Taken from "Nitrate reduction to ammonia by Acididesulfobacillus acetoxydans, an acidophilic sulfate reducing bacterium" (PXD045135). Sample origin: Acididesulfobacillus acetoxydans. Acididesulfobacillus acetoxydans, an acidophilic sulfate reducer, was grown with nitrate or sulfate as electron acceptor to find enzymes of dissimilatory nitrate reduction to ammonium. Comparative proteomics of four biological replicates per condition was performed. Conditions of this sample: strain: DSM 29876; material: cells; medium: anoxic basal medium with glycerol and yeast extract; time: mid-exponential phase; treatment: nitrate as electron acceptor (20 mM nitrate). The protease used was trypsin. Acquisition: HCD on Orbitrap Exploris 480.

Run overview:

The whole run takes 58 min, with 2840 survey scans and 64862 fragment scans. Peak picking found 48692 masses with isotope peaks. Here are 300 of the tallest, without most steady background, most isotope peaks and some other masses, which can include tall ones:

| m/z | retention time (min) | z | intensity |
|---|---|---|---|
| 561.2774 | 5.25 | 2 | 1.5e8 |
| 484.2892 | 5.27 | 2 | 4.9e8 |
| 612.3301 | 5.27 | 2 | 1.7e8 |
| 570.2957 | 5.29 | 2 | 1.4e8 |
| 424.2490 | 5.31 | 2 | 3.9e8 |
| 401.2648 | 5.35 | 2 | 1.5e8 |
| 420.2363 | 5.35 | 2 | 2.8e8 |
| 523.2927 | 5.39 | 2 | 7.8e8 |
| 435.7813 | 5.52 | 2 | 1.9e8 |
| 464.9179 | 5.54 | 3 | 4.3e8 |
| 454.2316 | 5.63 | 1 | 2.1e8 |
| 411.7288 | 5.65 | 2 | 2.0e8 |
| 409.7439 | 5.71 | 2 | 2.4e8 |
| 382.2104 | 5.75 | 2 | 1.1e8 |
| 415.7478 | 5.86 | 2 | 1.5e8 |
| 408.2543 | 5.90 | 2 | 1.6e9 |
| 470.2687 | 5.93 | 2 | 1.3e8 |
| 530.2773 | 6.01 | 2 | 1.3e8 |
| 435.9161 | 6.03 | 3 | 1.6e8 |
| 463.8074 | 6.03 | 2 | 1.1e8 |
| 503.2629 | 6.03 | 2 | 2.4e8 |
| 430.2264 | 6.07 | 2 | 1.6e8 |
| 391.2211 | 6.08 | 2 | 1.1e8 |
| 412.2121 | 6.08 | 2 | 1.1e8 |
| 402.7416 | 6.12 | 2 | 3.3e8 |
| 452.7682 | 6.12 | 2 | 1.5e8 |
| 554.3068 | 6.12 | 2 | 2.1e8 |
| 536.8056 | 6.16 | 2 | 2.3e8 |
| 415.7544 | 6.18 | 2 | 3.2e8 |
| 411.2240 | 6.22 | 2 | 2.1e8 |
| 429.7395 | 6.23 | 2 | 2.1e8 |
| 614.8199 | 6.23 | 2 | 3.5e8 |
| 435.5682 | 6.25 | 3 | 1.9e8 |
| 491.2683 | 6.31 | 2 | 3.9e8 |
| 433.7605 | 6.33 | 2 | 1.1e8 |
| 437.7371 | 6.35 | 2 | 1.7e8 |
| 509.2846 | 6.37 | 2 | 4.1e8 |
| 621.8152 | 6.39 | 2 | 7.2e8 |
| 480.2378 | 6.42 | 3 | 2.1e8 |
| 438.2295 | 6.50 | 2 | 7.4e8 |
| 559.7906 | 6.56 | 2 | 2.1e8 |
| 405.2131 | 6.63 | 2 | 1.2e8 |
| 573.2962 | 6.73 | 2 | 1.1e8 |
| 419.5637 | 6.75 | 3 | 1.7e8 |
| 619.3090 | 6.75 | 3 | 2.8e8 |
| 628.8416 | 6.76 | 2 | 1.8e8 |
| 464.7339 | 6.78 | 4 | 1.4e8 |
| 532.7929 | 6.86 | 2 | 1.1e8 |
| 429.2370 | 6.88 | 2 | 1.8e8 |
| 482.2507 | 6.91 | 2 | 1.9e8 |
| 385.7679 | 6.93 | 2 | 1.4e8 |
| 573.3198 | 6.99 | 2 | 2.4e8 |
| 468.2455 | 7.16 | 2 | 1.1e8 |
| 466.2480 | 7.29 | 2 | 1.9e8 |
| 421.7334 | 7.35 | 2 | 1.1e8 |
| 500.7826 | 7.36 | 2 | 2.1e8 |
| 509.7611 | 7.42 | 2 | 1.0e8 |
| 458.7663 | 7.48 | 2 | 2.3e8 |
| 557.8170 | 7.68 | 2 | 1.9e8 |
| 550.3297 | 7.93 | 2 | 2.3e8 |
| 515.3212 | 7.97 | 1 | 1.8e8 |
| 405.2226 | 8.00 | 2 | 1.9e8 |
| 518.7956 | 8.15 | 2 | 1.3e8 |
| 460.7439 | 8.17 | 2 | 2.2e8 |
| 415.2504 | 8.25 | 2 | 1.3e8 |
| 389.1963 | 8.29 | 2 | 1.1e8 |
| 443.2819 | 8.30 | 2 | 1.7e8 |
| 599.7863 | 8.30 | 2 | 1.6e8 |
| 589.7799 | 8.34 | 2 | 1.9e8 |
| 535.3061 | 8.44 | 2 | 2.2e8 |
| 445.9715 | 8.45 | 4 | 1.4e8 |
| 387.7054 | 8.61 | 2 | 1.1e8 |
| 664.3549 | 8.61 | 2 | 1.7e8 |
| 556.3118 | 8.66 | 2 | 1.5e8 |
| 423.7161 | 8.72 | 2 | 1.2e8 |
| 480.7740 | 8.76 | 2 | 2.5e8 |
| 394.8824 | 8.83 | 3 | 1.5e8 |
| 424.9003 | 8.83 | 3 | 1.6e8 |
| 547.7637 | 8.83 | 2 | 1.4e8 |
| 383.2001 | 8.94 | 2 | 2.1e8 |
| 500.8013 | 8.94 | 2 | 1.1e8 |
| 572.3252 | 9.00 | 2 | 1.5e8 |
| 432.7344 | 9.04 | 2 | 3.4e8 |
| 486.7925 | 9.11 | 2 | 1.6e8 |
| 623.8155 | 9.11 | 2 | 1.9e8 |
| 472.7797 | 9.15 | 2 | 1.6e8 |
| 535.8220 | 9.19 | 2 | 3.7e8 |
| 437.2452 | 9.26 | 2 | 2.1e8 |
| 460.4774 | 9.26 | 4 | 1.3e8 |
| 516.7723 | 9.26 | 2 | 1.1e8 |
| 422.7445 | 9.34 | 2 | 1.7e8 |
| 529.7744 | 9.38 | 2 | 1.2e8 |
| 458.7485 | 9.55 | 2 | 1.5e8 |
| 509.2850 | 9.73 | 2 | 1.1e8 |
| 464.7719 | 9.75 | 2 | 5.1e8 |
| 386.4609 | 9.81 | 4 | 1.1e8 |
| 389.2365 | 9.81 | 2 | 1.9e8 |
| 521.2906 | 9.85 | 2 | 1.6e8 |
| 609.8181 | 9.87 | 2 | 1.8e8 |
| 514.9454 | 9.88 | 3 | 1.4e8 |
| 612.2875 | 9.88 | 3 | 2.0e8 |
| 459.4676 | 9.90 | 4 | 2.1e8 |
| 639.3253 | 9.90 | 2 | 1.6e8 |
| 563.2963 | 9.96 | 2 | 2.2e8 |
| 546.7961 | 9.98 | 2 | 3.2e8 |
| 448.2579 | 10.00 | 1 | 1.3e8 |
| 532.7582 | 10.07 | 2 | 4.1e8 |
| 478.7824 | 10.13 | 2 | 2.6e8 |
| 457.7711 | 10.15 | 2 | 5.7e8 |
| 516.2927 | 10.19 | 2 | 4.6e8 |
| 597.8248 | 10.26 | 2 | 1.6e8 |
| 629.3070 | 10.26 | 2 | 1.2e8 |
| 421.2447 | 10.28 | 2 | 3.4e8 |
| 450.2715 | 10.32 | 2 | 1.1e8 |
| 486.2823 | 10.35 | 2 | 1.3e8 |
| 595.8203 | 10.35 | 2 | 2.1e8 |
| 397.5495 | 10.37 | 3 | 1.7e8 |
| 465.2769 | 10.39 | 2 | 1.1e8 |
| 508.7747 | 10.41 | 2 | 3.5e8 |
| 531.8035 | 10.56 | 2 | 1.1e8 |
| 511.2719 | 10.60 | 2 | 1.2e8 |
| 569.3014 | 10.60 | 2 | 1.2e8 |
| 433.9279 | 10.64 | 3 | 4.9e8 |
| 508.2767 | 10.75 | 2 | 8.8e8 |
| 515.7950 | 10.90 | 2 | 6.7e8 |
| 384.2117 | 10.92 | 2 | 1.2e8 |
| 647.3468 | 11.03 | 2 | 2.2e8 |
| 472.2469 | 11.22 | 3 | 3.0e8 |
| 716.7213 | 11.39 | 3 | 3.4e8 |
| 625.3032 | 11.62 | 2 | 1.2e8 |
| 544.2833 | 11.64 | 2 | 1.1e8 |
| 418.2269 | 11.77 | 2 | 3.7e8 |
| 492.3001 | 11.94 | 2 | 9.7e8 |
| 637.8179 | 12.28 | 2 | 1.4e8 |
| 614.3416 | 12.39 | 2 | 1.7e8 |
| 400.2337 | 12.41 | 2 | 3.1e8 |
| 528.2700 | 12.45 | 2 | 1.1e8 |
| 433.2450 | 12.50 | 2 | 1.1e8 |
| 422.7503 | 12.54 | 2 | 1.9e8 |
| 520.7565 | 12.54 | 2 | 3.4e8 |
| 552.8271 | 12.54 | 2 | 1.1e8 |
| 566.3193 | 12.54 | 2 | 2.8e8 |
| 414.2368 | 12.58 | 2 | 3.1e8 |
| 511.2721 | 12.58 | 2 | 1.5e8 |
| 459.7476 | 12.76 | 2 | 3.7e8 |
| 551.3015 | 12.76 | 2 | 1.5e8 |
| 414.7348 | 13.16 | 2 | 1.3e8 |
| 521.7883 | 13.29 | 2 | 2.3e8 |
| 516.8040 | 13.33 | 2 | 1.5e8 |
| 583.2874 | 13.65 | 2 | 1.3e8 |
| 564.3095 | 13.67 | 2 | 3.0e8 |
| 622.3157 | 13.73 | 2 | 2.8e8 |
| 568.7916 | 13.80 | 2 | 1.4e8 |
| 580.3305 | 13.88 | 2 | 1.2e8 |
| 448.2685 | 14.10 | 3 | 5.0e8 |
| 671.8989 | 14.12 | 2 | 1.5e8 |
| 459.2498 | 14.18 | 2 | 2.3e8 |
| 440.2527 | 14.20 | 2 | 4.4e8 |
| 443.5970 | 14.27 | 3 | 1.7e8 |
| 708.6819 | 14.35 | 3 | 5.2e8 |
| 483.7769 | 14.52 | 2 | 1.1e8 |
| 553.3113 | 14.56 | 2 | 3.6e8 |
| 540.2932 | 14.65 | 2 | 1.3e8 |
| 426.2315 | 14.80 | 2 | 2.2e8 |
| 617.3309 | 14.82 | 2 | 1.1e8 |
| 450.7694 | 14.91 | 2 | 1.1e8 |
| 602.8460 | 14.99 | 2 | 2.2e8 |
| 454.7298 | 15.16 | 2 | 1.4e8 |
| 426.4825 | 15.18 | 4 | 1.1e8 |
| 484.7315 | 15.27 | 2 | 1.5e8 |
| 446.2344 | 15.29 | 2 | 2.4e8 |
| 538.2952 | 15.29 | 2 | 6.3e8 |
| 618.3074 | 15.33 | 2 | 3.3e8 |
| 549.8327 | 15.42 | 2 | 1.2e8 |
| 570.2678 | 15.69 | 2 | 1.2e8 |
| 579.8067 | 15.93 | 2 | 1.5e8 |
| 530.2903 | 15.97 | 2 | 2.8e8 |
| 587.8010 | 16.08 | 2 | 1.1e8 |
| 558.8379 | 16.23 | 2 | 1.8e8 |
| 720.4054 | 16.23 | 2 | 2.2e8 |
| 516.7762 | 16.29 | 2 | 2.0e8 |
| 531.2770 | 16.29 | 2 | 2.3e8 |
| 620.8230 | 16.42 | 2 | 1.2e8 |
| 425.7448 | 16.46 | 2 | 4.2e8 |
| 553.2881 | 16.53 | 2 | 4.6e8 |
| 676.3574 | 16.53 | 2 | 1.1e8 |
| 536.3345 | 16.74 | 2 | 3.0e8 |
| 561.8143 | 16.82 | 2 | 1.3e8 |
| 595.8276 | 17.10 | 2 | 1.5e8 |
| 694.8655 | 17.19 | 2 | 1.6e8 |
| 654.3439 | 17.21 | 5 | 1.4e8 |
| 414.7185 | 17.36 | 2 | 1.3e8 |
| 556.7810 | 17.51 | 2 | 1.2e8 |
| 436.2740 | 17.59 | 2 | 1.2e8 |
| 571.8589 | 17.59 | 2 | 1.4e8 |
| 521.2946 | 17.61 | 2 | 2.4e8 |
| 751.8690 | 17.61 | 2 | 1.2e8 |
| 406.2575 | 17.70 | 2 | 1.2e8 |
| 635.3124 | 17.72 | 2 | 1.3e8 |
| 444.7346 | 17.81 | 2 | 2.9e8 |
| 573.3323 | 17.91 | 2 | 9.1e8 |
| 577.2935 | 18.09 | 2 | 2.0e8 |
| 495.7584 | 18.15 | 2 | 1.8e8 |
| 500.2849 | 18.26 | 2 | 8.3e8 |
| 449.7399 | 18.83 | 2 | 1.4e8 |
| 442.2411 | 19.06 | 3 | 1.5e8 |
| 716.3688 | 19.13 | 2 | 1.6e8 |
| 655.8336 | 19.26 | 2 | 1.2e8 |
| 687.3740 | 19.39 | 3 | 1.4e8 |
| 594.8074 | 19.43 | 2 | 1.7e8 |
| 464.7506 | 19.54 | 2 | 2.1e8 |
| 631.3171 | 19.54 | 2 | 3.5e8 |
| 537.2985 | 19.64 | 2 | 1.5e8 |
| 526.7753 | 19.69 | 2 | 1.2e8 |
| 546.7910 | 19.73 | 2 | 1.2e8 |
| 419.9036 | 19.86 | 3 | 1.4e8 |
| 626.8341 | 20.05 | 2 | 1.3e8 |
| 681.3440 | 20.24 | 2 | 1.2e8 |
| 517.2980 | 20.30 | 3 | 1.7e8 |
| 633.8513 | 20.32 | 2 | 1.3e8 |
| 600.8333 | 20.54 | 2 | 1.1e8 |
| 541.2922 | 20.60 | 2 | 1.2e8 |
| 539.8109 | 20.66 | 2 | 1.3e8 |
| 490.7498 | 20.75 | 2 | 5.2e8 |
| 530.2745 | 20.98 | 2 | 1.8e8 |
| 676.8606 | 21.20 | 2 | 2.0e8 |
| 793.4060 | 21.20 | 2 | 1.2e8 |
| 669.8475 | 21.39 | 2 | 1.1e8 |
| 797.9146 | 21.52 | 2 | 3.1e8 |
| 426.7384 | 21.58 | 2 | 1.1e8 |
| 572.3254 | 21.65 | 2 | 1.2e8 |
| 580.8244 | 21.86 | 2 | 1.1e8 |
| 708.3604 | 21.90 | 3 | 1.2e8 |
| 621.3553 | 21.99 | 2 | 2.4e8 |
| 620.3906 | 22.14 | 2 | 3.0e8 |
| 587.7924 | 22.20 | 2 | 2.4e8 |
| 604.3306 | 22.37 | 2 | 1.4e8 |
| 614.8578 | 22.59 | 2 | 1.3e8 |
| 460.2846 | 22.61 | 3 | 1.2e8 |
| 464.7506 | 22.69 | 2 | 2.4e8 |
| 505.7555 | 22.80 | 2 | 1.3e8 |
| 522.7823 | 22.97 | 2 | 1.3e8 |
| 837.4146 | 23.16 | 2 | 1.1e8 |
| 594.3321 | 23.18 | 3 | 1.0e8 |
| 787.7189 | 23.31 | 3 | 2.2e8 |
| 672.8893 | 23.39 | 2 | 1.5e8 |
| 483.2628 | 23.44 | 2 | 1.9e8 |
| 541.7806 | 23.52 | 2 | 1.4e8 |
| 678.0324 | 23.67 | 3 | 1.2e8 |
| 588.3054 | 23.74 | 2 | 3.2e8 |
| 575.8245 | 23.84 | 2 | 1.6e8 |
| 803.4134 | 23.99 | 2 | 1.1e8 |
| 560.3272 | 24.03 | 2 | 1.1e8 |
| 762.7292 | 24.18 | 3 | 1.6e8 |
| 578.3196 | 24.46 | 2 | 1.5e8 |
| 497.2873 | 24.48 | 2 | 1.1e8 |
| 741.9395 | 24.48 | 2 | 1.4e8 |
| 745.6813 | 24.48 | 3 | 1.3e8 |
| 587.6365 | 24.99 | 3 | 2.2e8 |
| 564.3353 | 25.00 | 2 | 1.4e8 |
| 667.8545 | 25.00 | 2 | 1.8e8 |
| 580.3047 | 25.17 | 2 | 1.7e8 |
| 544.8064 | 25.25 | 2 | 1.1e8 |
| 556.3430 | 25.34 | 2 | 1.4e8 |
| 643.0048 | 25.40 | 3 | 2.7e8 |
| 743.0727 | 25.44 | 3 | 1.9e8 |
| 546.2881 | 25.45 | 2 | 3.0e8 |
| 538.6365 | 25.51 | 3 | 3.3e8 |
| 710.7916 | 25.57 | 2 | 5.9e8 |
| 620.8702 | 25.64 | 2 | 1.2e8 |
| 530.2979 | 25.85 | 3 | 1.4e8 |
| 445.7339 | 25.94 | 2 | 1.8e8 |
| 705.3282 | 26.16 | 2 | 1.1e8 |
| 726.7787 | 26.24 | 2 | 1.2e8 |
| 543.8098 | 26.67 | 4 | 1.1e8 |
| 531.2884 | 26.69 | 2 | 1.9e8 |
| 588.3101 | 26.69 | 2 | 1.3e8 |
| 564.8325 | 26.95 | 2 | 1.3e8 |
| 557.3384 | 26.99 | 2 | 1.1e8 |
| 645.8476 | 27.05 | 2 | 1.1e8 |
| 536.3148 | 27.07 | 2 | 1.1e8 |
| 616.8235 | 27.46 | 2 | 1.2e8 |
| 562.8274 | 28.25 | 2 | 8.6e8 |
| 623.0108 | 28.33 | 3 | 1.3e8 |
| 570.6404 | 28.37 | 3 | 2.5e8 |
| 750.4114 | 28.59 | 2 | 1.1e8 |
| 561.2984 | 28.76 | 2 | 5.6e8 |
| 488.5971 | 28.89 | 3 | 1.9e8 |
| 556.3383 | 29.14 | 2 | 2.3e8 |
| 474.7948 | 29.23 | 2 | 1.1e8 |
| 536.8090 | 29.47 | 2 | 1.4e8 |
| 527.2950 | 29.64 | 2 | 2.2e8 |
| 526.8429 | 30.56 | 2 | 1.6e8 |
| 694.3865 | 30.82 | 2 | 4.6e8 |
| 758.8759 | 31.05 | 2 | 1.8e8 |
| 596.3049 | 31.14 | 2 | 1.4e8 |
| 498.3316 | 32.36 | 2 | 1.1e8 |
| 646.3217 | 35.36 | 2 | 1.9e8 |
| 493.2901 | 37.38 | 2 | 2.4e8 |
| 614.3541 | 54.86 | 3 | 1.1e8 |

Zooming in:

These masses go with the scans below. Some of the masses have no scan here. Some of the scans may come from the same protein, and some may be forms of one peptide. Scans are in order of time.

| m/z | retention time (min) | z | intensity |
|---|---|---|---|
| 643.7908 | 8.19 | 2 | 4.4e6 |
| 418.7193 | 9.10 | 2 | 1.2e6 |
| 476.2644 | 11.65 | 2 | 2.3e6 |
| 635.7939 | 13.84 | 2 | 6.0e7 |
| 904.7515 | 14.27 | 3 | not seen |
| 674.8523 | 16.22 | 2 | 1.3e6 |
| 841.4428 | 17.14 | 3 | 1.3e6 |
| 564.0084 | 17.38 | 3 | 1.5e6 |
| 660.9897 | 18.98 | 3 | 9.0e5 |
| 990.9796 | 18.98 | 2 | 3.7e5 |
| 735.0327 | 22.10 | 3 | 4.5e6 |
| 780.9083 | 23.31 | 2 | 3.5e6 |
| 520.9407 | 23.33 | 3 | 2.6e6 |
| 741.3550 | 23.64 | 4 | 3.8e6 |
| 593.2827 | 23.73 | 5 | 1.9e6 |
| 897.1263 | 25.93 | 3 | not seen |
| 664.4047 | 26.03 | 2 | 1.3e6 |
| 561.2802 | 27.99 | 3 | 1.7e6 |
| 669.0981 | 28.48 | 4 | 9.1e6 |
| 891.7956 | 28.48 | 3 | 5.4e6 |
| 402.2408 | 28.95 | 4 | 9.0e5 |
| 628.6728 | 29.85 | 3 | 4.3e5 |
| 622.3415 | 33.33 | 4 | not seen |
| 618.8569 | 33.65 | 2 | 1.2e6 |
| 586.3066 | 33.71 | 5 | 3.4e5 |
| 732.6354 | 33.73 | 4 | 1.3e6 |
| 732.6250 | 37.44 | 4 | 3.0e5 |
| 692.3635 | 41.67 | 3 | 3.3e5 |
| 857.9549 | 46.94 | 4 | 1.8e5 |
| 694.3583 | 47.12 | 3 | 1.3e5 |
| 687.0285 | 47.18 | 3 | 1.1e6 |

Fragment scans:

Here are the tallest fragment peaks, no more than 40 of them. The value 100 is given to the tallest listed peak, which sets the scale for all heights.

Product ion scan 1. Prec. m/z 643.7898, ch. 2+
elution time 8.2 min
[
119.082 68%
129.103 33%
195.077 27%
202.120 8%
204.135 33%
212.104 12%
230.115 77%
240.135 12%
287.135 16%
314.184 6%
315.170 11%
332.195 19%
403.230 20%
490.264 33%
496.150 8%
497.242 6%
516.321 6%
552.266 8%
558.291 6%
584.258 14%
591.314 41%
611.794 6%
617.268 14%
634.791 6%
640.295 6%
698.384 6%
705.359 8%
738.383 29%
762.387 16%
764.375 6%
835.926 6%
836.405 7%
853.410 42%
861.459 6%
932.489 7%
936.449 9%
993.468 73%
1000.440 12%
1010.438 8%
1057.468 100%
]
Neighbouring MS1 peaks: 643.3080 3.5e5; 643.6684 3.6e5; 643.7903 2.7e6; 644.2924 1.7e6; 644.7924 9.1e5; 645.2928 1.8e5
Top hit: TQGM[Oxidation]DFTSAQGK (confidence 99%)
Fragment annotation: 129.103 = y1-H2O, 202.120 = a2, 204.135 = y2, 212.104 = b2-H2O, 230.115 = b2, 287.135 = b3, 314.184 = y3-H2O, 315.170 = y3-NH3, 332.195 = y3, 403.230 = y4, 490.264 = y5, 584.258 = y11-H2O 2+, 591.314 = y6, 611.794 = precursor-CH4SO 2+, 634.791 = precursor-H2O 2+, 738.383 = y7, 853.410 = y8, 936.449 = y9-CH4SO, 993.468 = y10-CH4SO, 1000.440 = y9, 1057.468 = y10
Likely interfering peptide: EKPQEGEVVAVGPGKM[Oxidation]EK/3 at m/z 643.34, with 705.359 = y6, 762.387 = y7, 861.459 = y8, 932.489 = y9

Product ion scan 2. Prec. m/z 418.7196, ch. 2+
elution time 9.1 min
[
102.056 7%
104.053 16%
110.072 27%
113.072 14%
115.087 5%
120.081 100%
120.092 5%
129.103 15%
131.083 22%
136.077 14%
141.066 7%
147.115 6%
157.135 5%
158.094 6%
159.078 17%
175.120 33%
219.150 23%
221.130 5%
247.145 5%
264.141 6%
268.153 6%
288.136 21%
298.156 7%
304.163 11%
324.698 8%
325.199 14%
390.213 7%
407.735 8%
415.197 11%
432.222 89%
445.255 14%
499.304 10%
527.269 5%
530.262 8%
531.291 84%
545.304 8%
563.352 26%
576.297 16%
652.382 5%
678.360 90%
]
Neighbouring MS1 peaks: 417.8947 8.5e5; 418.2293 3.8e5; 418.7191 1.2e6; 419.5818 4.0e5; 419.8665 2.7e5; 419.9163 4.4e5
Top hit: GTFVQER (confidence 99%)
Fragment annotation: 102.056 = imm(E), 120.081 = imm(F), 131.083 = a2, 141.066 = b2-H2O, 158.094 = y1-NH3, 159.078 = b2, 175.120 = y1, 219.150 = int FV-CO, 247.145 = int FV, 288.136 = b3-H2O, 304.163 = y2, 415.197 = y3-NH3, 432.222 = y3, 531.291 = y4, 678.360 = y5

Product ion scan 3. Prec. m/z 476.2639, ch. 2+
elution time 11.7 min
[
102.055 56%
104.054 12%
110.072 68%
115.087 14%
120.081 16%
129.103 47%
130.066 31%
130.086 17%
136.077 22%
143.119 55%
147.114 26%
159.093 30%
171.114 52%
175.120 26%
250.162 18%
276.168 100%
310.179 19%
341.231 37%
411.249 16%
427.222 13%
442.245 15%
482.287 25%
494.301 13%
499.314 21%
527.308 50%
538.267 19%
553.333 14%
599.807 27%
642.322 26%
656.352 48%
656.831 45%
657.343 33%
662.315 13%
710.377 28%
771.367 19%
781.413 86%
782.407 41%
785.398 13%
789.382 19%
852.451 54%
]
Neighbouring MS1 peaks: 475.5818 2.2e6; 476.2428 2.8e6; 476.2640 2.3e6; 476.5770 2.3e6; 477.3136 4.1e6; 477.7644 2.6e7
Top hit: VAASEALYK (confidence 99%)
Fragment annotation: 102.055 = imm(E), 129.103 = y1-H2O, 130.086 = y1-NH3, 136.077 = imm(Y), 143.119 = a2, 147.114 = y1, 171.114 = b2, 310.179 = y2, 494.301 = y4, 710.377 = y6, 781.413 = y7, 852.451 = y8
Likely interfering peptide: RIAWEEAEHASK/3 at m/z 476.24, with 341.231 = b3, 442.245 = y4, 527.308 = b4, 642.322 = y6, 656.352 = b5, 771.367 = y7, 785.398 = b6

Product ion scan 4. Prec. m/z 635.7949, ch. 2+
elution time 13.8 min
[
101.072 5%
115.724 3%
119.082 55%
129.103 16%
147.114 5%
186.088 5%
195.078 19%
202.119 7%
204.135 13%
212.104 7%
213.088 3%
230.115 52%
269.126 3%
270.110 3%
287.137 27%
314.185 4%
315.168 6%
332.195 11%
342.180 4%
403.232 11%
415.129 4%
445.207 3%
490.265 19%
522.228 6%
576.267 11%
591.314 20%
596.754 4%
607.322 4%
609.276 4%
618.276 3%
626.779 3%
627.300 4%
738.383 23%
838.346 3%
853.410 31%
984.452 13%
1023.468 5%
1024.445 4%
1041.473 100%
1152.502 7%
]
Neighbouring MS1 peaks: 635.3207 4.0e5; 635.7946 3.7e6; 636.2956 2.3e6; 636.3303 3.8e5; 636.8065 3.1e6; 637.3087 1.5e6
Relative to scan 1, the neutral mass is about 15.99 Da lighter. Recurring here: scan 1's b3, y2, y3, y4, y5, y6, y7 and y8. Shifted by that mass: that scan's y9 to 984.452, y10 to 1041.473.
Top hit: TQGMDFTSAQGK (confidence 99%)
Fragment annotation: 101.072 = imm(Q), 129.103 = y1-H2O, 147.114 = y1, 186.088 = int QG, 202.119 = a2, 204.135 = y2, 212.104 = b2-H2O, 213.088 = b2-NH3, 230.115 = b2, 269.126 = b3-H2O, 270.110 = b3-NH3, 287.137 = b3, 314.185 = y3-H2O, 315.168 = y3-NH3, 332.195 = y3, 403.232 = y4, 490.265 = y5, 576.267 = y11-H2O 2+, 591.314 = y6, 738.383 = y7, 853.410 = y8, 984.452 = y9, 1023.468 = y10-H2O, 1024.445 = y10-NH3, 1041.473 = y10, 1152.502 = y11-NH3

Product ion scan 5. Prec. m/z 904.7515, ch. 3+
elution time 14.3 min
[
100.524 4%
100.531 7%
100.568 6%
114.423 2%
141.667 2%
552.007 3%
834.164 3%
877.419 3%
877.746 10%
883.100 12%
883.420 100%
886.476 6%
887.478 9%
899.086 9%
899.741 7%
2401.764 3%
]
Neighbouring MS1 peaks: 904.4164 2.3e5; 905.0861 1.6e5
Top hit: unidentified

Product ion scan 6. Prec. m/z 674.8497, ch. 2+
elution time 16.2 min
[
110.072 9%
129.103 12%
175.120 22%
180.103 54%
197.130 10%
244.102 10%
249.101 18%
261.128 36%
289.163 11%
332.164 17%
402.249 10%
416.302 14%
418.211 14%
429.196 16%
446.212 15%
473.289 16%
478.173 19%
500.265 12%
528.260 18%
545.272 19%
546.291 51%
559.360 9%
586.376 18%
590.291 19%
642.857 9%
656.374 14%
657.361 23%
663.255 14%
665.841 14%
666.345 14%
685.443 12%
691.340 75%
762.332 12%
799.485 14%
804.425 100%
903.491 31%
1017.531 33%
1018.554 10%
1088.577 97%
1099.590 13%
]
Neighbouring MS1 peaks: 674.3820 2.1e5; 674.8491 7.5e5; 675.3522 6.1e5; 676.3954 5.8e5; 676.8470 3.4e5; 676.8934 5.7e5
Top hit: LM[Oxidation]ANVITTAGADR (confidence 99%)
Fragment annotation: 175.120 = y1, 197.130 = b2-CH4SO, 261.128 = b2, 332.164 = b3, 418.211 = y4, 446.212 = b4, 500.265 = y10-H2O 2+, 545.272 = b5, 590.291 = y6, 665.841 = precursor-H2O 2+, 666.345 = precursor-NH3 2+, 691.340 = y7, 804.425 = y8, 903.491 = y9, 1017.531 = y10, 1088.577 = y11

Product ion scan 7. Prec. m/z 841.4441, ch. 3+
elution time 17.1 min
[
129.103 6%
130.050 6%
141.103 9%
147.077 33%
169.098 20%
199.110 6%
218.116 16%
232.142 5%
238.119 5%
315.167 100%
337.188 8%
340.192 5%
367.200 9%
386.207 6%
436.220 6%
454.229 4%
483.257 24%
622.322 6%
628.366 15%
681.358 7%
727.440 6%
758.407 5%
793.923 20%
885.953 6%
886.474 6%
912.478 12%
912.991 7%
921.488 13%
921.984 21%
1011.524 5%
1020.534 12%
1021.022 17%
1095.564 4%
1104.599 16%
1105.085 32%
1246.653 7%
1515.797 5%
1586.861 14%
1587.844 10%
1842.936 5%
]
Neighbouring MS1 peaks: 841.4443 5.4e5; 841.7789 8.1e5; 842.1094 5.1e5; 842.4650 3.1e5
Top hit: KATIKYAHGFEPTAAPSAPTPAPAQ (confidence 90%)
Fragment annotation: 130.050 = y1-NH3, 141.103 = int AP-CO, 147.077 = y1, 169.098 = int AP, 199.110 = int PT, 218.116 = y2, 315.167 = y3, 337.188 = int PAPA, 367.200 = int APTP, 386.207 = y4, 454.229 = int PSAPT, 483.257 = y5, 681.358 = y7, 758.407 = b14 2+, 793.923 = b15 2+, 885.953 = b17 2+, 912.478 = b18-H2O 2+, 921.488 = b18 2+, 921.984 = b18 2+ 13C, 1011.524 = b20-H2O 2+, 1020.534 = b20 2+, 1095.564 = b22-H2O 2+, 1246.653 = b11, 1515.797 = b14, 1586.861 = b15

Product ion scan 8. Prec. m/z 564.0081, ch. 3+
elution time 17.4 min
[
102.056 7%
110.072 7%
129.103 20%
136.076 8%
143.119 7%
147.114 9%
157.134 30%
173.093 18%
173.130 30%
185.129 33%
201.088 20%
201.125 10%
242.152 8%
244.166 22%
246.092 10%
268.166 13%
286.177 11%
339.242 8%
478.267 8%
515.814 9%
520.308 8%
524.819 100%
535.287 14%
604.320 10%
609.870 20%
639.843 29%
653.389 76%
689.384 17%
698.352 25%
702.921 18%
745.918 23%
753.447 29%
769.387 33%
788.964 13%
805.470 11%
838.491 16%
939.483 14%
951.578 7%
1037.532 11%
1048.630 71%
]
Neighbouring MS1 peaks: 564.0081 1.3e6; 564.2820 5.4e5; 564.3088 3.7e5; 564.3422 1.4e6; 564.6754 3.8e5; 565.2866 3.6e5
Top hit: LATVSGIPLTTVRHPK (confidence 99%)
Fragment annotation: 110.072 = imm(H), 129.103 = y1-H2O, 147.114 = y1, 157.134 = a2, 173.093 = int AT, 173.130 = int TV-CO, 185.129 = b2, 201.125 = int TV, 244.166 = y2, 268.166 = b3-H2O, 286.177 = b3, 515.814 = y9-H2O 2+, 524.819 = y9 2+, 609.870 = y11 2+, 653.389 = y12 2+, 702.921 = y13 2+, 753.447 = y14 2+, 788.964 = y15 2+, 838.491 = y7, 951.578 = y8, 1048.630 = y9

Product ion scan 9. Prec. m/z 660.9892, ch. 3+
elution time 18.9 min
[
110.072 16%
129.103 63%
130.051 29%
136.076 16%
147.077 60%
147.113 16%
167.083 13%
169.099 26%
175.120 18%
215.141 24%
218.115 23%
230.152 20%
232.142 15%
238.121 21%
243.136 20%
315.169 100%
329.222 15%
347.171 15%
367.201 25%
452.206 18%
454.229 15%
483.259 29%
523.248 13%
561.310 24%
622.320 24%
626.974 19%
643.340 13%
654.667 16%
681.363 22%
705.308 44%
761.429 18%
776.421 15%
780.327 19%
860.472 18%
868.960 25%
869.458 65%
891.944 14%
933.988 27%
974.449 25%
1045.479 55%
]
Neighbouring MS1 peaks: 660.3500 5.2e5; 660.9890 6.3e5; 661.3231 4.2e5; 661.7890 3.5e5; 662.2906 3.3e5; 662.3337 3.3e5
Against scan 7, this peptide measures about 541.36 Da lighter. Recurring here: scan 7's y1, y2, y3, y5 and y7. Moved by the same mass, divided by the ion's charge: scan 7's b14 to 974.449 (b9 here), b15 to 1045.479 (b10 here), b15 2+ to 523.248 (b10 2+ here).
Top hit: YAHGFEPTAAPSAPTPAPAQ (confidence 90%)
Fragment annotation: 110.072 = imm(H), 130.051 = y1-NH3, 136.076 = imm(Y), 147.077 = y1, 169.099 = int AP, 218.115 = y2, 315.169 = y3, 367.201 = int APTP, 452.206 = b8 2+, 454.229 = int PSAPT, 483.259 = y5, 523.248 = b10 2+, 681.363 = y7, 705.308 = b6, 974.449 = b9, 1045.479 = b10

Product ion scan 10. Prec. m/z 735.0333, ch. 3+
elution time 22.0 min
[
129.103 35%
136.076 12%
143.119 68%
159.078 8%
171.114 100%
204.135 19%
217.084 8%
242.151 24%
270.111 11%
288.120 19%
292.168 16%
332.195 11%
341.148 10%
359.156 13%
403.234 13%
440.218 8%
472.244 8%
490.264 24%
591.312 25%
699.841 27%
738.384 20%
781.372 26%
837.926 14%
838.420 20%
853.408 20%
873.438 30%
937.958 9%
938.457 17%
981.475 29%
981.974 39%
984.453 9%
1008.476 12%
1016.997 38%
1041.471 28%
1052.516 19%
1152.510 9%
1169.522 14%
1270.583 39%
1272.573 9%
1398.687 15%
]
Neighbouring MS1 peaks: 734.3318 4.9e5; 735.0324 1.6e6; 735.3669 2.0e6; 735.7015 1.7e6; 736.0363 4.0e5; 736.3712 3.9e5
Compared with scan 4, the neutral mass is about 932.50 Da heavier. Shared peaks include that scan's y3, y4, y5, y6, y7, y8, y9 and y10.
Top hit: VAASEALYKTQGMDFTSAQGK (confidence 99%)
Fragment annotation: 129.103 = y1-H2O, 136.076 = imm(Y), 143.119 = a2, 159.078 = int AS, 171.114 = b2, 204.135 = y2, 217.084 = int SE, 242.151 = b3, 270.111 = int ASE-H2O, 288.120 = int ASE, 292.168 = int YK, 332.195 = y3, 359.156 = int AASE, 403.234 = y4, 440.218 = b5-H2O, 490.264 = y5, 591.312 = y6, 699.841 = y13 2+, 738.384 = y7, 781.372 = y14 2+, 837.926 = y15 2+, 853.408 = y8, 873.438 = y16 2+, 937.958 = y17 2+, 938.457 = y17 2+ 13C, 981.475 = y18 2+, 981.974 = y18 2+ 13C, 984.453 = y9, 1008.476 = y19-NH3 2+, 1016.997 = y19 2+, 1041.471 = y10, 1052.516 = y20 2+, 1152.510 = y11-NH3, 1169.522 = y11, 1270.583 = y12, 1398.687 = y13

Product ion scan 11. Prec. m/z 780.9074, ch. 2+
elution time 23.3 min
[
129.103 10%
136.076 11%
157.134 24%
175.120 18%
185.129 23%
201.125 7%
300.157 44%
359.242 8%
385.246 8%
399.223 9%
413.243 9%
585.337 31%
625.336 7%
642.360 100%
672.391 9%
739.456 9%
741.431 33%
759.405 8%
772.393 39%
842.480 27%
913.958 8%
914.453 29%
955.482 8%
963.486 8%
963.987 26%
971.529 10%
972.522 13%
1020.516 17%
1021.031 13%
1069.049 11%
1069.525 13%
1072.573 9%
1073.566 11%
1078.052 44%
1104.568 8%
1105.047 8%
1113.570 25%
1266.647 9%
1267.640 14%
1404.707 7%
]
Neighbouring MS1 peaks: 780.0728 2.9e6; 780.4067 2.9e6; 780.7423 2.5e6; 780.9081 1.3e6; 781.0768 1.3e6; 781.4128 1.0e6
Top hit: RITAVMPYYGYAR (confidence 90%)
Fragment annotation: 136.076 = imm(Y), 175.120 = y1, 672.391 = b6, 772.393 = precursor-NH3 2+, 1404.707 = y12
Likely interfering peptide: IADLVARGPDEETETVGPEIAR/3 at m/z 780.07, with 185.129 = b2, 300.157 = b3, 359.242 = y3, 585.337 = y5, 642.360 = y6, 741.431 = y7

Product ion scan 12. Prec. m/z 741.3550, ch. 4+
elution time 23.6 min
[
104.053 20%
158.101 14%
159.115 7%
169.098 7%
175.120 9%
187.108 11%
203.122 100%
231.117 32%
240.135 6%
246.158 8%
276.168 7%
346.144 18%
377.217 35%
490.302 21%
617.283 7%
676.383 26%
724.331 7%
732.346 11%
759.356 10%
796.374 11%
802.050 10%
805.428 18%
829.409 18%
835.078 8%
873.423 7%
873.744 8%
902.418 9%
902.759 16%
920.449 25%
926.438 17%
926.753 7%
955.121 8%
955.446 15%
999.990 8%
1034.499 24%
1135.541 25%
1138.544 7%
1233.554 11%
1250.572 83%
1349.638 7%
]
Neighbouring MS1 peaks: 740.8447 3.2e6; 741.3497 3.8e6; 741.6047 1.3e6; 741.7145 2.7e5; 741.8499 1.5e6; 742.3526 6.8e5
Top hit: VSASDVQNYFNAHKSQYGHPEEVEAR (confidence 90%)
Fragment annotation: 159.115 = a2, 169.098 = b2-H2O, 175.120 = y1, 187.108 = b2, 240.135 = b3-H2O, 246.158 = y2, 732.346 = y6, 759.356 = y19 3+, 802.050 = y20 3+, 829.409 = y7, 835.078 = y21 3+, 873.423 = y22 3+, 902.418 = y23 3+, 902.759 = y23 3+ 13C, 926.438 = y16 2+, 955.121 = y25 3+, 999.990 = y17 2+, 1138.544 = y19 2+
Likely interfering peptide: MVDTNDEWITTR/2 at m/z 740.84, with 231.117 = b2, 276.168 = y2, 346.144 = b3, 377.217 = y3, 490.302 = y4, 676.383 = y5, 805.428 = y6, 920.449 = y7, 1034.499 = y8, 1135.541 = y9, 1250.572 = y10, 1349.638 = y11

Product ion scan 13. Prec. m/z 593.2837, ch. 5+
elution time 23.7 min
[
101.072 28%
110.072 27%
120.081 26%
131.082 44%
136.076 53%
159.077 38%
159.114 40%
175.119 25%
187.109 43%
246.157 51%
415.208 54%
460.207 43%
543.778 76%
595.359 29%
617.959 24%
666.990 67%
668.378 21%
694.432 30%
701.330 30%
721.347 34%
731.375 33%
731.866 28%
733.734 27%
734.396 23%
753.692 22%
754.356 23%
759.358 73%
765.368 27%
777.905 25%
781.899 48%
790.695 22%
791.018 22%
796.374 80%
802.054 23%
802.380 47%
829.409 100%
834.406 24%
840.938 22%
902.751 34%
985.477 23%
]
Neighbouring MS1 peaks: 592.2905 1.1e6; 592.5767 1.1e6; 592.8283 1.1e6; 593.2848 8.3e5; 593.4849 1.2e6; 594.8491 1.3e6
The same neutral mass as scan 12, at another charge and at about the same time. The peaks in common include scan 12's b2, y1, y2, y7, y19 3+ and y20 3+.
Top hit: VSASDVQNYFNAHKSQYGHPEEVEAR (confidence 90%)
Fragment annotation: 101.072 = imm(Q), 110.072 = imm(H), 120.081 = imm(F), 131.082 = int SA-CO, 136.076 = imm(Y), 159.077 = int SA, 159.114 = a2, 175.119 = y1, 187.109 = b2, 246.157 = y2, 415.208 = y7 2+, 460.207 = b5, 617.959 = y16 3+, 666.990 = y17 3+, 701.330 = y12 2+, 721.347 = y18 3+, 759.358 = y19 3+, 765.368 = y13 2+, 802.054 = y20 3+, 829.409 = y7

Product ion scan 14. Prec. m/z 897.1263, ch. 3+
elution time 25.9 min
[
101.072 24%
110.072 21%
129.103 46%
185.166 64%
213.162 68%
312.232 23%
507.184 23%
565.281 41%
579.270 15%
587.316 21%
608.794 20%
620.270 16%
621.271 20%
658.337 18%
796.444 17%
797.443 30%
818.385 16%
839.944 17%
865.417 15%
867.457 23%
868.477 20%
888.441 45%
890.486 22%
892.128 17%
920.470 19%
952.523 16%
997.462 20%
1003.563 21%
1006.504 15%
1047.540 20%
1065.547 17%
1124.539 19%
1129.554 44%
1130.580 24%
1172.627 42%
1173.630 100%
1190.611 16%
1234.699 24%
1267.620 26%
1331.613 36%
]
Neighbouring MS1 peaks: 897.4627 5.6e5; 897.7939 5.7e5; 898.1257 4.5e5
Top hit: IVVMKDGFIQQVDSPM[Oxidation]NLYNHPK (confidence 90%)
Fragment annotation: 101.072 = imm(Q), 110.072 = imm(H), 129.103 = y1-H2O, 185.166 = a2, 213.162 = b2, 312.232 = b3, 565.281 = y9 2+, 608.794 = y10 2+, 658.337 = y5, 890.486 = b8, 1003.563 = b9, 1129.554 = y9, 1267.620 = y11-CH4SO, 1331.613 = y11

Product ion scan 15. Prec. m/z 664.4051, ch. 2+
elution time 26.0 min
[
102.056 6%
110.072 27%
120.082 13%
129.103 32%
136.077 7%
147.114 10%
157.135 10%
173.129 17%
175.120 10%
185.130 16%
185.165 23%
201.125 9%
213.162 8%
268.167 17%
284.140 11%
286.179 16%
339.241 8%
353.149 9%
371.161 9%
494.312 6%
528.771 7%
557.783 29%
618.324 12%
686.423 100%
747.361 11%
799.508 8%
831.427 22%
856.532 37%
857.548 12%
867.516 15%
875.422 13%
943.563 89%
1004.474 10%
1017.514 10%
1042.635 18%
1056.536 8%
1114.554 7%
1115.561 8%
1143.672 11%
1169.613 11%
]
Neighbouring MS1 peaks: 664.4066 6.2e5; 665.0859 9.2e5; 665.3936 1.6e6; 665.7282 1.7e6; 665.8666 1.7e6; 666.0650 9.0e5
Compared with scan 8, the neutral mass is about 362.21 Da lighter. Shared peaks include scan 8's b2 and b3. Shifted by that mass: that scan's y9 to 686.423 (y6 here).
Top hit: LATVSGIPLTTVR (confidence 99%)
Fragment annotation: 157.135 = a2, 173.129 = int TV-CO, 175.120 = y1, 185.130 = b2, 201.125 = int TV, 268.167 = b3-H2O, 286.179 = b3, 686.423 = y6, 799.508 = y7, 856.532 = y8, 943.563 = y9, 1042.635 = y10, 1143.672 = y11
Likely interfering peptide: VKDAHMFVGALPGESIEQEENISR/4 at m/z 664.83, with 618.324 = y5, 875.422 = y7, 1004.474 = y8, 1056.536 = b10, 1169.613 = b11

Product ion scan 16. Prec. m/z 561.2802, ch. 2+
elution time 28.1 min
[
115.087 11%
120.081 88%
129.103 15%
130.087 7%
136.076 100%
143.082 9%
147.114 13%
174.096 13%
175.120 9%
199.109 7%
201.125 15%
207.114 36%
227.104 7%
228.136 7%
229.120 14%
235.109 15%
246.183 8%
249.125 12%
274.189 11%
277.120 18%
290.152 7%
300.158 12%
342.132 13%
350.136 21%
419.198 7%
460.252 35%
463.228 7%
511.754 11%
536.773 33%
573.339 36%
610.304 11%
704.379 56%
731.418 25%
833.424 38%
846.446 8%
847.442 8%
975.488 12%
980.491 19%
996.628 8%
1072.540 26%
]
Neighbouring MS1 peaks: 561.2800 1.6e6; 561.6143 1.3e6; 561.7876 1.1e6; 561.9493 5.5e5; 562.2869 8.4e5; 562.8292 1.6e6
Top hit: no confident match
A peptide near this m/z would explain some peaks: AAFEMIGEVR/2 at m/z 561.79, with 143.082 = b2, 175.120 = y1, 274.189 = y2, 290.152 = b3, 460.252 = y4, 573.339 = y5, 704.379 = y6, 833.424 = y7, 980.491 = y8

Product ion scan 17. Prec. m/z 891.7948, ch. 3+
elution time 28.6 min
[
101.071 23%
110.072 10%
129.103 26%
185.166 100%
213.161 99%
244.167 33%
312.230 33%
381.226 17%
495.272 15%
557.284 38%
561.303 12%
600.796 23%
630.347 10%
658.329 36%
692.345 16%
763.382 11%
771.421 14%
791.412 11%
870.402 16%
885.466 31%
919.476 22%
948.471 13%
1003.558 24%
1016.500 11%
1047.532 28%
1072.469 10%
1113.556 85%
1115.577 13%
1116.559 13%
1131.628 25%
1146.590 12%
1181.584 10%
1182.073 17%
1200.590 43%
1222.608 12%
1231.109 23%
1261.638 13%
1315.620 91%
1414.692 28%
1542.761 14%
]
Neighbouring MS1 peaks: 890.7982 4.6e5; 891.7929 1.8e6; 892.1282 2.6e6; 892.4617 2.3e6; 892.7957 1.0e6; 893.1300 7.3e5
Compared with scan 14, this peptide measures about 15.99 Da lighter. Recurring here: scan 14's b2, b3, b9 and y5. Moved by the same mass, divided by the ion's charge: that scan's y9 to 1113.556, y9 2+ to 557.284, y10 2+ to 600.796, y11 to 1315.620.
Top hit: IVVMKDGFIQQVDSPMNLYNHPK (confidence 99%)
Fragment annotation: 101.071 = imm(Q), 110.072 = imm(H), 129.103 = y1-H2O, 185.166 = a2, 213.161 = b2, 244.167 = y2, 312.230 = b3, 381.226 = y3, 495.272 = y4, 557.284 = y9 2+, 600.796 = y10 2+, 630.347 = b11 2+, 658.329 = y5, 771.421 = y6, 885.466 = y7, 1003.558 = b9, 1016.500 = y8, 1113.556 = y9, 1131.628 = b10, 1181.584 = y20 2+, 1200.590 = y10, 1222.608 = y21-NH3 2+, 1231.109 = y21 2+, 1315.620 = y11, 1414.692 = y12, 1542.761 = y13

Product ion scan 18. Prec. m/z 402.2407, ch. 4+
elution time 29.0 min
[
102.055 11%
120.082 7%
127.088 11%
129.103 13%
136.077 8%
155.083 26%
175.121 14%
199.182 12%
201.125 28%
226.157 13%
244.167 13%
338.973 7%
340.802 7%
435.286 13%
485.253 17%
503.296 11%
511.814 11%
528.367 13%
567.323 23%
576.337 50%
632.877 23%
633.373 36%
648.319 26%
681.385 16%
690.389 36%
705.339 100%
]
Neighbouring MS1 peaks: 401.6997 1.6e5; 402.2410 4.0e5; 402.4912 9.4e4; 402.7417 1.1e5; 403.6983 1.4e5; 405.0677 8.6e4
Top hit: ILDIEH[Oxidation]LLDRKPK (confidence 90%)
Fragment annotation: 102.055 = imm(E), 129.103 = y1-H2O, 199.182 = a2, 226.157 = y2-H2O, 244.167 = y2, 435.286 = y7 2+, 503.296 = y8-NH3 2+, 511.814 = y8 2+, 528.367 = y4, 576.337 = y9 2+, 632.877 = y10 2+, 681.385 = y11-H2O 2+, 690.389 = y11 2+

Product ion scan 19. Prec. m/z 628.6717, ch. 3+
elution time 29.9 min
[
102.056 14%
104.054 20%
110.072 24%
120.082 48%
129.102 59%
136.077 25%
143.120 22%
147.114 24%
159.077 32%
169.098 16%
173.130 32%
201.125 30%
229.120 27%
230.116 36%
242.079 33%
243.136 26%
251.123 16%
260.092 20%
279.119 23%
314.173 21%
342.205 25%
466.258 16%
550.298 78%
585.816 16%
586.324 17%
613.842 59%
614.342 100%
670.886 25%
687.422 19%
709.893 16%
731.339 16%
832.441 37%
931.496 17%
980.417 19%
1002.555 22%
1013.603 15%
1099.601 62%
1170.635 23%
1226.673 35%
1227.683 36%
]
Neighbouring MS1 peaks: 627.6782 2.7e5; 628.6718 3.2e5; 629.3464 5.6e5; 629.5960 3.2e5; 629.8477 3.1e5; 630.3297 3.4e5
Top hit: DSGIDILAPAVGSAHGLYK (confidence 90%)
Fragment annotation: 110.072 = imm(H), 129.102 = y1-H2O, 136.077 = imm(Y), 147.114 = y1, 242.079 = b3-H2O, 260.092 = b3, 342.205 = int IDI, 466.258 = y9 2+, 550.298 = y11 2+, 585.816 = y12 2+, 832.441 = y8, 931.496 = y9, 1002.555 = y10, 1099.601 = y11, 1170.635 = y12

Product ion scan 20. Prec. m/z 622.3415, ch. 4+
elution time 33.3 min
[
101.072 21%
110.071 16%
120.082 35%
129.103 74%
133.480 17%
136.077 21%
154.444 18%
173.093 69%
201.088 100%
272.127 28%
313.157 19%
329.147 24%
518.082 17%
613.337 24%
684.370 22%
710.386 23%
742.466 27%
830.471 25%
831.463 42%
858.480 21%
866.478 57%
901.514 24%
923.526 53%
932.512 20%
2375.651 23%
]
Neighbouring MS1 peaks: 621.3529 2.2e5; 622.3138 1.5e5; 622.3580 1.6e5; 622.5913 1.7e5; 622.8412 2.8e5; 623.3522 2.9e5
Top hit: AEAEQIIAELNKGANFAQLAKEK (confidence 60%)
Fragment annotation: 101.072 = imm(Q), 120.082 = imm(F), 129.103 = y1-H2O, 173.093 = a2, 201.088 = b2, 272.127 = b3, 329.147 = int AEQ, 684.370 = b13 2+, 866.478 = y16 2+

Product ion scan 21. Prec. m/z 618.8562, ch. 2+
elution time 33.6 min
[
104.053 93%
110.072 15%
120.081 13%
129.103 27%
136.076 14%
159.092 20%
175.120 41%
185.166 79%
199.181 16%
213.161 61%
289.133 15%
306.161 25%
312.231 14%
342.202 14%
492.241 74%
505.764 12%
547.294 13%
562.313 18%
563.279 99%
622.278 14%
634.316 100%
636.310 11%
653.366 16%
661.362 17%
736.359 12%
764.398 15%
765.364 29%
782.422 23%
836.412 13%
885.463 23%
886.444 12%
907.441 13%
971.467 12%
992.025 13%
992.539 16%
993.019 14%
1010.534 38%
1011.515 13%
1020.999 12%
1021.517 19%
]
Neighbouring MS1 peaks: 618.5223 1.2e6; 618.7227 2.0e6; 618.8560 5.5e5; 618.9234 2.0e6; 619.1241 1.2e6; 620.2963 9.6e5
Top hit: ILDIEHLLDR (confidence 99%)
Fragment annotation: 110.072 = imm(H), 175.120 = y1, 199.181 = a2, 342.202 = b3, 505.764 = y8 2+, 562.313 = y9 2+, 653.366 = y5, 764.398 = y6-H2O, 782.422 = y6, 1010.534 = y8
Likely interfering peptide: IVVAYDKTGKPITTHDLEVDGAMAAWMR/5 at m/z 618.52, with 213.161 = b2, 306.161 = y2, 312.231 = b3, 492.241 = y3, 563.279 = y4, 634.316 = y5, 661.362 = b6

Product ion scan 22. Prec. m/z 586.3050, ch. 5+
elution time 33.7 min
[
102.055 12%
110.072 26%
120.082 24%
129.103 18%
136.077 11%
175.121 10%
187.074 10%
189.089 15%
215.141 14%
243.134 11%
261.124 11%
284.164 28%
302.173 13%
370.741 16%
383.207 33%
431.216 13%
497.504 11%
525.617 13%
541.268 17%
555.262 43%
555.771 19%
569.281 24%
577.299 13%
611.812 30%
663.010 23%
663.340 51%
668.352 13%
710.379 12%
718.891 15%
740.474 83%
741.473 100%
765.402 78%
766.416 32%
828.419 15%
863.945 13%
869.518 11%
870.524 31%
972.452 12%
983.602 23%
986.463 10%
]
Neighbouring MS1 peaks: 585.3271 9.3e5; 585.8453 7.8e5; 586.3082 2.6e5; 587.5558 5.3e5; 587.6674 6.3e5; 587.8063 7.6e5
Top hit: VNVTLEDGIPYLNHAEFHLPVGEAHR (confidence 90%)
Fragment annotation: 102.055 = imm(E), 110.072 = imm(H), 120.082 = imm(F), 136.077 = imm(Y), 175.121 = y1, 383.207 = y3, 431.216 = y11 3+, 569.281 = y5, 663.010 = y17 3+, 663.340 = y17 3+ 13C, 668.352 = y6, 765.402 = y7, 828.419 = b8, 863.945 = y15 2+

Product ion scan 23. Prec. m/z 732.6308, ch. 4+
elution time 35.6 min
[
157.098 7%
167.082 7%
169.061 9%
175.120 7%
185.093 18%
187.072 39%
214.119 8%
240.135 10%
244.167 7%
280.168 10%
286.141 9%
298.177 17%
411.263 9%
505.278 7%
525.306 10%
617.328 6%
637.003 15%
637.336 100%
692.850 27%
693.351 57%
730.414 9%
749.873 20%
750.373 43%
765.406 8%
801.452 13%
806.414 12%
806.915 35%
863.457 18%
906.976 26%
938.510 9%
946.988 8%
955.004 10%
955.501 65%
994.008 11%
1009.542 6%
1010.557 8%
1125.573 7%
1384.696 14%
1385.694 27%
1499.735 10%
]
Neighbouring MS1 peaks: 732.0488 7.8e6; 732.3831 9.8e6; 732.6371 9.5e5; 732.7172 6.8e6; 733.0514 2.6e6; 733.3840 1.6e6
Top hit: VNVTLEDGIPYLNHAEFHLPVGEAHR (confidence 60%)
Fragment annotation: 175.120 = y1, 214.119 = b2, 637.336 = y11-H2O 2+, 750.373 = y13 2+, 765.406 = y7, 994.008 = y17 2+, 1499.735 = y13
Likely interfering peptide: EGVPSIINPYDAHALEEAIR/3 at m/z 732.05, with 187.072 = b2, 286.141 = b3, 617.328 = y5, 730.414 = y6, 801.452 = y7, 938.510 = y8, 1009.542 = y9, 1384.696 = y12

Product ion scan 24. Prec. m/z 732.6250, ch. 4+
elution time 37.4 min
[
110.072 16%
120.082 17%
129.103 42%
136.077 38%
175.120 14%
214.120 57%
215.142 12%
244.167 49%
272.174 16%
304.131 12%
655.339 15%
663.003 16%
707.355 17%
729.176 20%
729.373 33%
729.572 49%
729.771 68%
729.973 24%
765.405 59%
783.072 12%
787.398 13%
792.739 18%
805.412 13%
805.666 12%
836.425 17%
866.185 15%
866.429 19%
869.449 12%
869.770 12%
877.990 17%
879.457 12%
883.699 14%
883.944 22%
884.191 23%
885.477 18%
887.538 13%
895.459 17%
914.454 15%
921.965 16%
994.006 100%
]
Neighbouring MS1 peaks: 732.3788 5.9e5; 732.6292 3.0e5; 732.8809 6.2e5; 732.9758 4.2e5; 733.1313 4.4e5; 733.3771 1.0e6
The same neutral mass as scan 22, at another charge, but 4 min later. Shared peaks include scan 22's y1, y7 and y17 3+.
Top hit: VNVTLEDGIPYLNHAEFHLPVGEAHR (confidence 60%)
Fragment annotation: 110.072 = imm(H), 120.082 = imm(F), 136.077 = imm(Y), 175.120 = y1, 214.120 = b2, 663.003 = y17 3+, 765.405 = y7, 994.006 = y17 2+

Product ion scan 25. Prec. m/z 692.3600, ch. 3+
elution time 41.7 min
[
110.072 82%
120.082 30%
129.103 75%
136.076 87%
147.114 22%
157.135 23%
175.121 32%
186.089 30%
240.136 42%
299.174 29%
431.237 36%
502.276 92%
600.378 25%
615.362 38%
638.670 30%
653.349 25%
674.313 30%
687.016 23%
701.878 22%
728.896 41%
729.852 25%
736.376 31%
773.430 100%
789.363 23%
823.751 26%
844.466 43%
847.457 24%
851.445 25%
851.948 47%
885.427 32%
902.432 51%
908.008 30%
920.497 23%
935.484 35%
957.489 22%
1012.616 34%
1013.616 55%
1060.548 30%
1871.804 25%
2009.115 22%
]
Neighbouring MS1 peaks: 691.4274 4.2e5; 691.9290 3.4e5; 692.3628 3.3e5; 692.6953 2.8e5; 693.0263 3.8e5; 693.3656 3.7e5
Top hit: NAIM[Oxidation]IDDIIDTAGTIAQGAR (confidence 99%)
Fragment annotation: 175.121 = y1, 186.089 = b2, 299.174 = b3, 431.237 = y4, 502.276 = y5, 615.362 = y6, 674.313 = b6, 773.430 = y8, 789.363 = b7, 844.466 = y9, 902.432 = b8, 1060.548 = y11

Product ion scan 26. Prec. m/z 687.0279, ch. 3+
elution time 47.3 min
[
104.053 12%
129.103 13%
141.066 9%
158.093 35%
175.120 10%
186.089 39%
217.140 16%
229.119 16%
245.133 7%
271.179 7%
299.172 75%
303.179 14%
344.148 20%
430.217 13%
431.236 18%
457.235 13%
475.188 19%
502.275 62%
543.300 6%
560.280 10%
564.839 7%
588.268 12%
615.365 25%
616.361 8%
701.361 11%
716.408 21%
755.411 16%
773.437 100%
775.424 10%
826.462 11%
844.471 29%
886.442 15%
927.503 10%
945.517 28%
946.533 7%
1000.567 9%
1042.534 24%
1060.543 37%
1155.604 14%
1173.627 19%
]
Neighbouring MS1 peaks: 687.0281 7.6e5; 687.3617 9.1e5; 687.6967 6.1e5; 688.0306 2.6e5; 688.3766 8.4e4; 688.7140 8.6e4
Relative to scan 25, the neutral mass is about 16.00 Da lighter. The peaks in common include scan 25's b3, y1, y4, y5, y6, y8, y9 and y11. Shifted by that mass: scan 25's b8 to 886.442.
Top hit: NAIMIDDIIDTAGTIAQGAR (confidence 99%)
Fragment annotation: 104.053 = imm(M), 158.093 = a2, 175.120 = y1, 186.089 = b2, 217.140 = int IM-CO, 229.119 = int ID, 245.133 = int IM, 271.179 = a3, 299.172 = b3, 303.179 = y3, 344.148 = int IDD, 430.217 = b4, 431.236 = y4, 457.235 = int IDDI, 475.188 = int MIDD, 502.275 = y5, 543.300 = b5, 615.365 = y6, 716.408 = y7, 755.411 = y8-H2O, 773.437 = y8, 826.462 = y9-H2O, 844.471 = y9, 886.442 = b8, 927.503 = y10-H2O, 945.517 = y10, 1042.534 = y11-H2O, 1060.543 = y11, 1155.604 = y12-H2O, 1173.627 = y12

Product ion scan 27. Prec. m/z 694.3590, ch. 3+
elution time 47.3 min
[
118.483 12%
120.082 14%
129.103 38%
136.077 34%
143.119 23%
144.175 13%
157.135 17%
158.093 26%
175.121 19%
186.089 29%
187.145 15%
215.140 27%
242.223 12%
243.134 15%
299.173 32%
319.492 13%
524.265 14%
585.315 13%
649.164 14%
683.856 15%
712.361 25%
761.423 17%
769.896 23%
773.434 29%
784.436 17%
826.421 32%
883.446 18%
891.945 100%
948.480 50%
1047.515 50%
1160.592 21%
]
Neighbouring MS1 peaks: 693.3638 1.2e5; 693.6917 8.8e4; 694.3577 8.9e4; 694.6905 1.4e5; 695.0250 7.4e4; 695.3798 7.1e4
Top hit: NAIMIDDIIDTAGTIAQGAR + a sodium ion in place of a proton (+21.982 Da) (site open) (confidence 35%)
Fragment annotation: 158.093 = a2, 175.121 = y1, 186.089 = b2, 187.145 = int TI-CO, 215.140 = int TI, 243.134 = y5-NH3 2+, 299.173 = b3, 712.361 = y14 2+, 773.434 = y8, 826.421 = y16 2+, 891.945 = y17 2+, 948.480 = y18 2+

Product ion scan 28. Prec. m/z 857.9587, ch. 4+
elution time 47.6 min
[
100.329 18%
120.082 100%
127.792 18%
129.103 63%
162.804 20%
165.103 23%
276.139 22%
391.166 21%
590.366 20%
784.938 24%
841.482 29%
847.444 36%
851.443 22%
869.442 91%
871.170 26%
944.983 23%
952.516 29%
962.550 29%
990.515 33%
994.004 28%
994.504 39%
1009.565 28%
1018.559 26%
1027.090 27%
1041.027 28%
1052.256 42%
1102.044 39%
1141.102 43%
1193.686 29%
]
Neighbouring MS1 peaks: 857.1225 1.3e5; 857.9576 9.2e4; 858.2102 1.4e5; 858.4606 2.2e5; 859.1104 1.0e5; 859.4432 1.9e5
Top hit: FQDALKQQGMTEQELLDFLALYQKVSTGVK (confidence 60%)
Fragment annotation: 120.082 = imm(F), 129.103 = y1-H2O, 276.139 = b2, 391.166 = b3, 784.938 = y14 2+, 841.482 = y15 2+, 962.550 = y17 2+, 1009.565 = y9, 1193.686 = y11

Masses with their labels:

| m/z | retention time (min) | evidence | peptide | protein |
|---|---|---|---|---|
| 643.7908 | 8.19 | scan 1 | TQGM[Oxidation]DFTSAQGK | peptidylprolyl isomerase (A0A8S0XV02) |
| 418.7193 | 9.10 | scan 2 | GTFVQER | Arabinose metabolism transcriptional repressor (A0A8S0Y2H1) |
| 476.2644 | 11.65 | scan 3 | VAASEALYK | peptidylprolyl isomerase (A0A8S0XV02) |
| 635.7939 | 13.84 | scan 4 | TQGMDFTSAQGK | peptidylprolyl isomerase (A0A8S0XV02) |
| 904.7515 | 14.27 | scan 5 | unknown | - |
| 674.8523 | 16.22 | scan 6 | LM[Oxidation]ANVITTAGADR | prs |
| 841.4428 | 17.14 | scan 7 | KATIKYAHGFEPTAAPSAPTPAPAQ | peptidylprolyl isomerase (A0A8S0XV02) |
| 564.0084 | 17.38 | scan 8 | LATVSGIPLTTVRHPK | Arabinose metabolism transcriptional repressor (A0A8S0Y2H1) |
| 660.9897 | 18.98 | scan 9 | YAHGFEPTAAPSAPTPAPAQ | peptidylprolyl isomerase (A0A8S0XV02) |
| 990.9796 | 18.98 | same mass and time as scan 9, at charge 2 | YAHGFEPTAAPSAPTPAPAQ | peptidylprolyl isomerase (A0A8S0XV02) |
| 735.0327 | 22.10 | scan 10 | VAASEALYKTQGMDFTSAQGK | peptidylprolyl isomerase (A0A8S0XV02) |
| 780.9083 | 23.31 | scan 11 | RITAVMPYYGYAR | prs |
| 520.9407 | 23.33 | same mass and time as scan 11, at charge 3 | RITAVMPYYGYAR | prs |
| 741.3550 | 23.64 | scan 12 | VSASDVQNYFNAHKSQYGHPEEVEAR | peptidylprolyl isomerase (A0A8S0XV02) |
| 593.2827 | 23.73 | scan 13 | VSASDVQNYFNAHKSQYGHPEEVEAR | peptidylprolyl isomerase (A0A8S0XV02) |
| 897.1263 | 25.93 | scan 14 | IVVMKDGFIQQVDSPM[Oxidation]NLYNHPK | ABC transporter (A0A8S0Y4S8) |
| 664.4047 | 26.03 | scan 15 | LATVSGIPLTTVR | Arabinose metabolism transcriptional repressor (A0A8S0Y2H1) |
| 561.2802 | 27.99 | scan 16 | unknown | - |
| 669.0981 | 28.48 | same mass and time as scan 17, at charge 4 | IVVMKDGFIQQVDSPMNLYNHPK | ABC transporter (A0A8S0Y4S8) |
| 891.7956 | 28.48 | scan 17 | IVVMKDGFIQQVDSPMNLYNHPK | ABC transporter (A0A8S0Y4S8) |
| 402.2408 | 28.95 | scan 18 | ILDIEH[Oxidation]LLDRKPK | ABC transporter (A0A8S0Y4S8) |
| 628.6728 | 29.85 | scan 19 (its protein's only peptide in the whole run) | DSGIDILAPAVGSAHGLYK | D-tagatose-1,6-bisphosphate aldolase subunit KbaY (A0A8S0X1D7) (rests on one peptide) |
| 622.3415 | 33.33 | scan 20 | AEAEQIIAELNKGANFAQLAKEK (uncertain) | peptidylprolyl isomerase (A0A8S0XV02), if the peptide is right |
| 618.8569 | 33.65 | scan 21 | ILDIEHLLDR | ABC transporter (A0A8S0Y4S8) |
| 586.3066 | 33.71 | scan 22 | VNVTLEDGIPYLNHAEFHLPVGEAHR | ABC transporter (A0A8S0Y4S8) |
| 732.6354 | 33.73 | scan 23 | VNVTLEDGIPYLNHAEFHLPVGEAHR (uncertain) | ABC transporter (A0A8S0Y4S8), if the peptide is right |
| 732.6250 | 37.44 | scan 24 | VNVTLEDGIPYLNHAEFHLPVGEAHR (uncertain) | ABC transporter (A0A8S0Y4S8), if the peptide is right |
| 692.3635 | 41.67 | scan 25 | NAIM[Oxidation]IDDIIDTAGTIAQGAR | prs |
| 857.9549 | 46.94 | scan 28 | FQDALKQQGMTEQELLDFLALYQKVSTGVK (uncertain) | peptidylprolyl isomerase (A0A8S0XV02), if the peptide is right |
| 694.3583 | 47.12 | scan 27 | NAIMIDDIIDTAGTIAQGAR plus a sodium ion in place of a proton (+21.982 Da), site not determined (only a guess) | prs, if the peptide is right |
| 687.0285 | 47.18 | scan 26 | NAIMIDDIIDTAGTIAQGAR | prs |

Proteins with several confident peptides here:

- Scans 1, 3, 4, 7, 9, 10, 12 and 13: 6 peptides of peptidylprolyl isomerase (DEACI_0531, A0A8S0XV02). These scans cover residues 47-67, 150-175 and 299-323 of its 323 residues. Scans 20 and 28 may belong here too.
- Scans 2, 8 and 15: 3 peptides of Arabinose metabolism transcriptional repressor (DEACI_1448, A0A8S0Y2H1). These scans cover residues 89-95 and 333-348 of its 399 residues.
- Scans 6, 11, 25 and 26: 3 peptides of Ribose-phosphate pyrophosphokinase (prs, A0A8S0WE65). These scans cover residues 86-98, 113-125 and 215-234 of its 313 residues. Scan 27 may belong here too.
- Scans 14, 17, 18, 21 and 22: 4 peptides of ABC transporter (DEACI_4028, A0A8S0Y4S8). These scans cover residues 120-132, 204-226 and 244-269 of its 366 residues. Scans 23 and 24 may belong here too.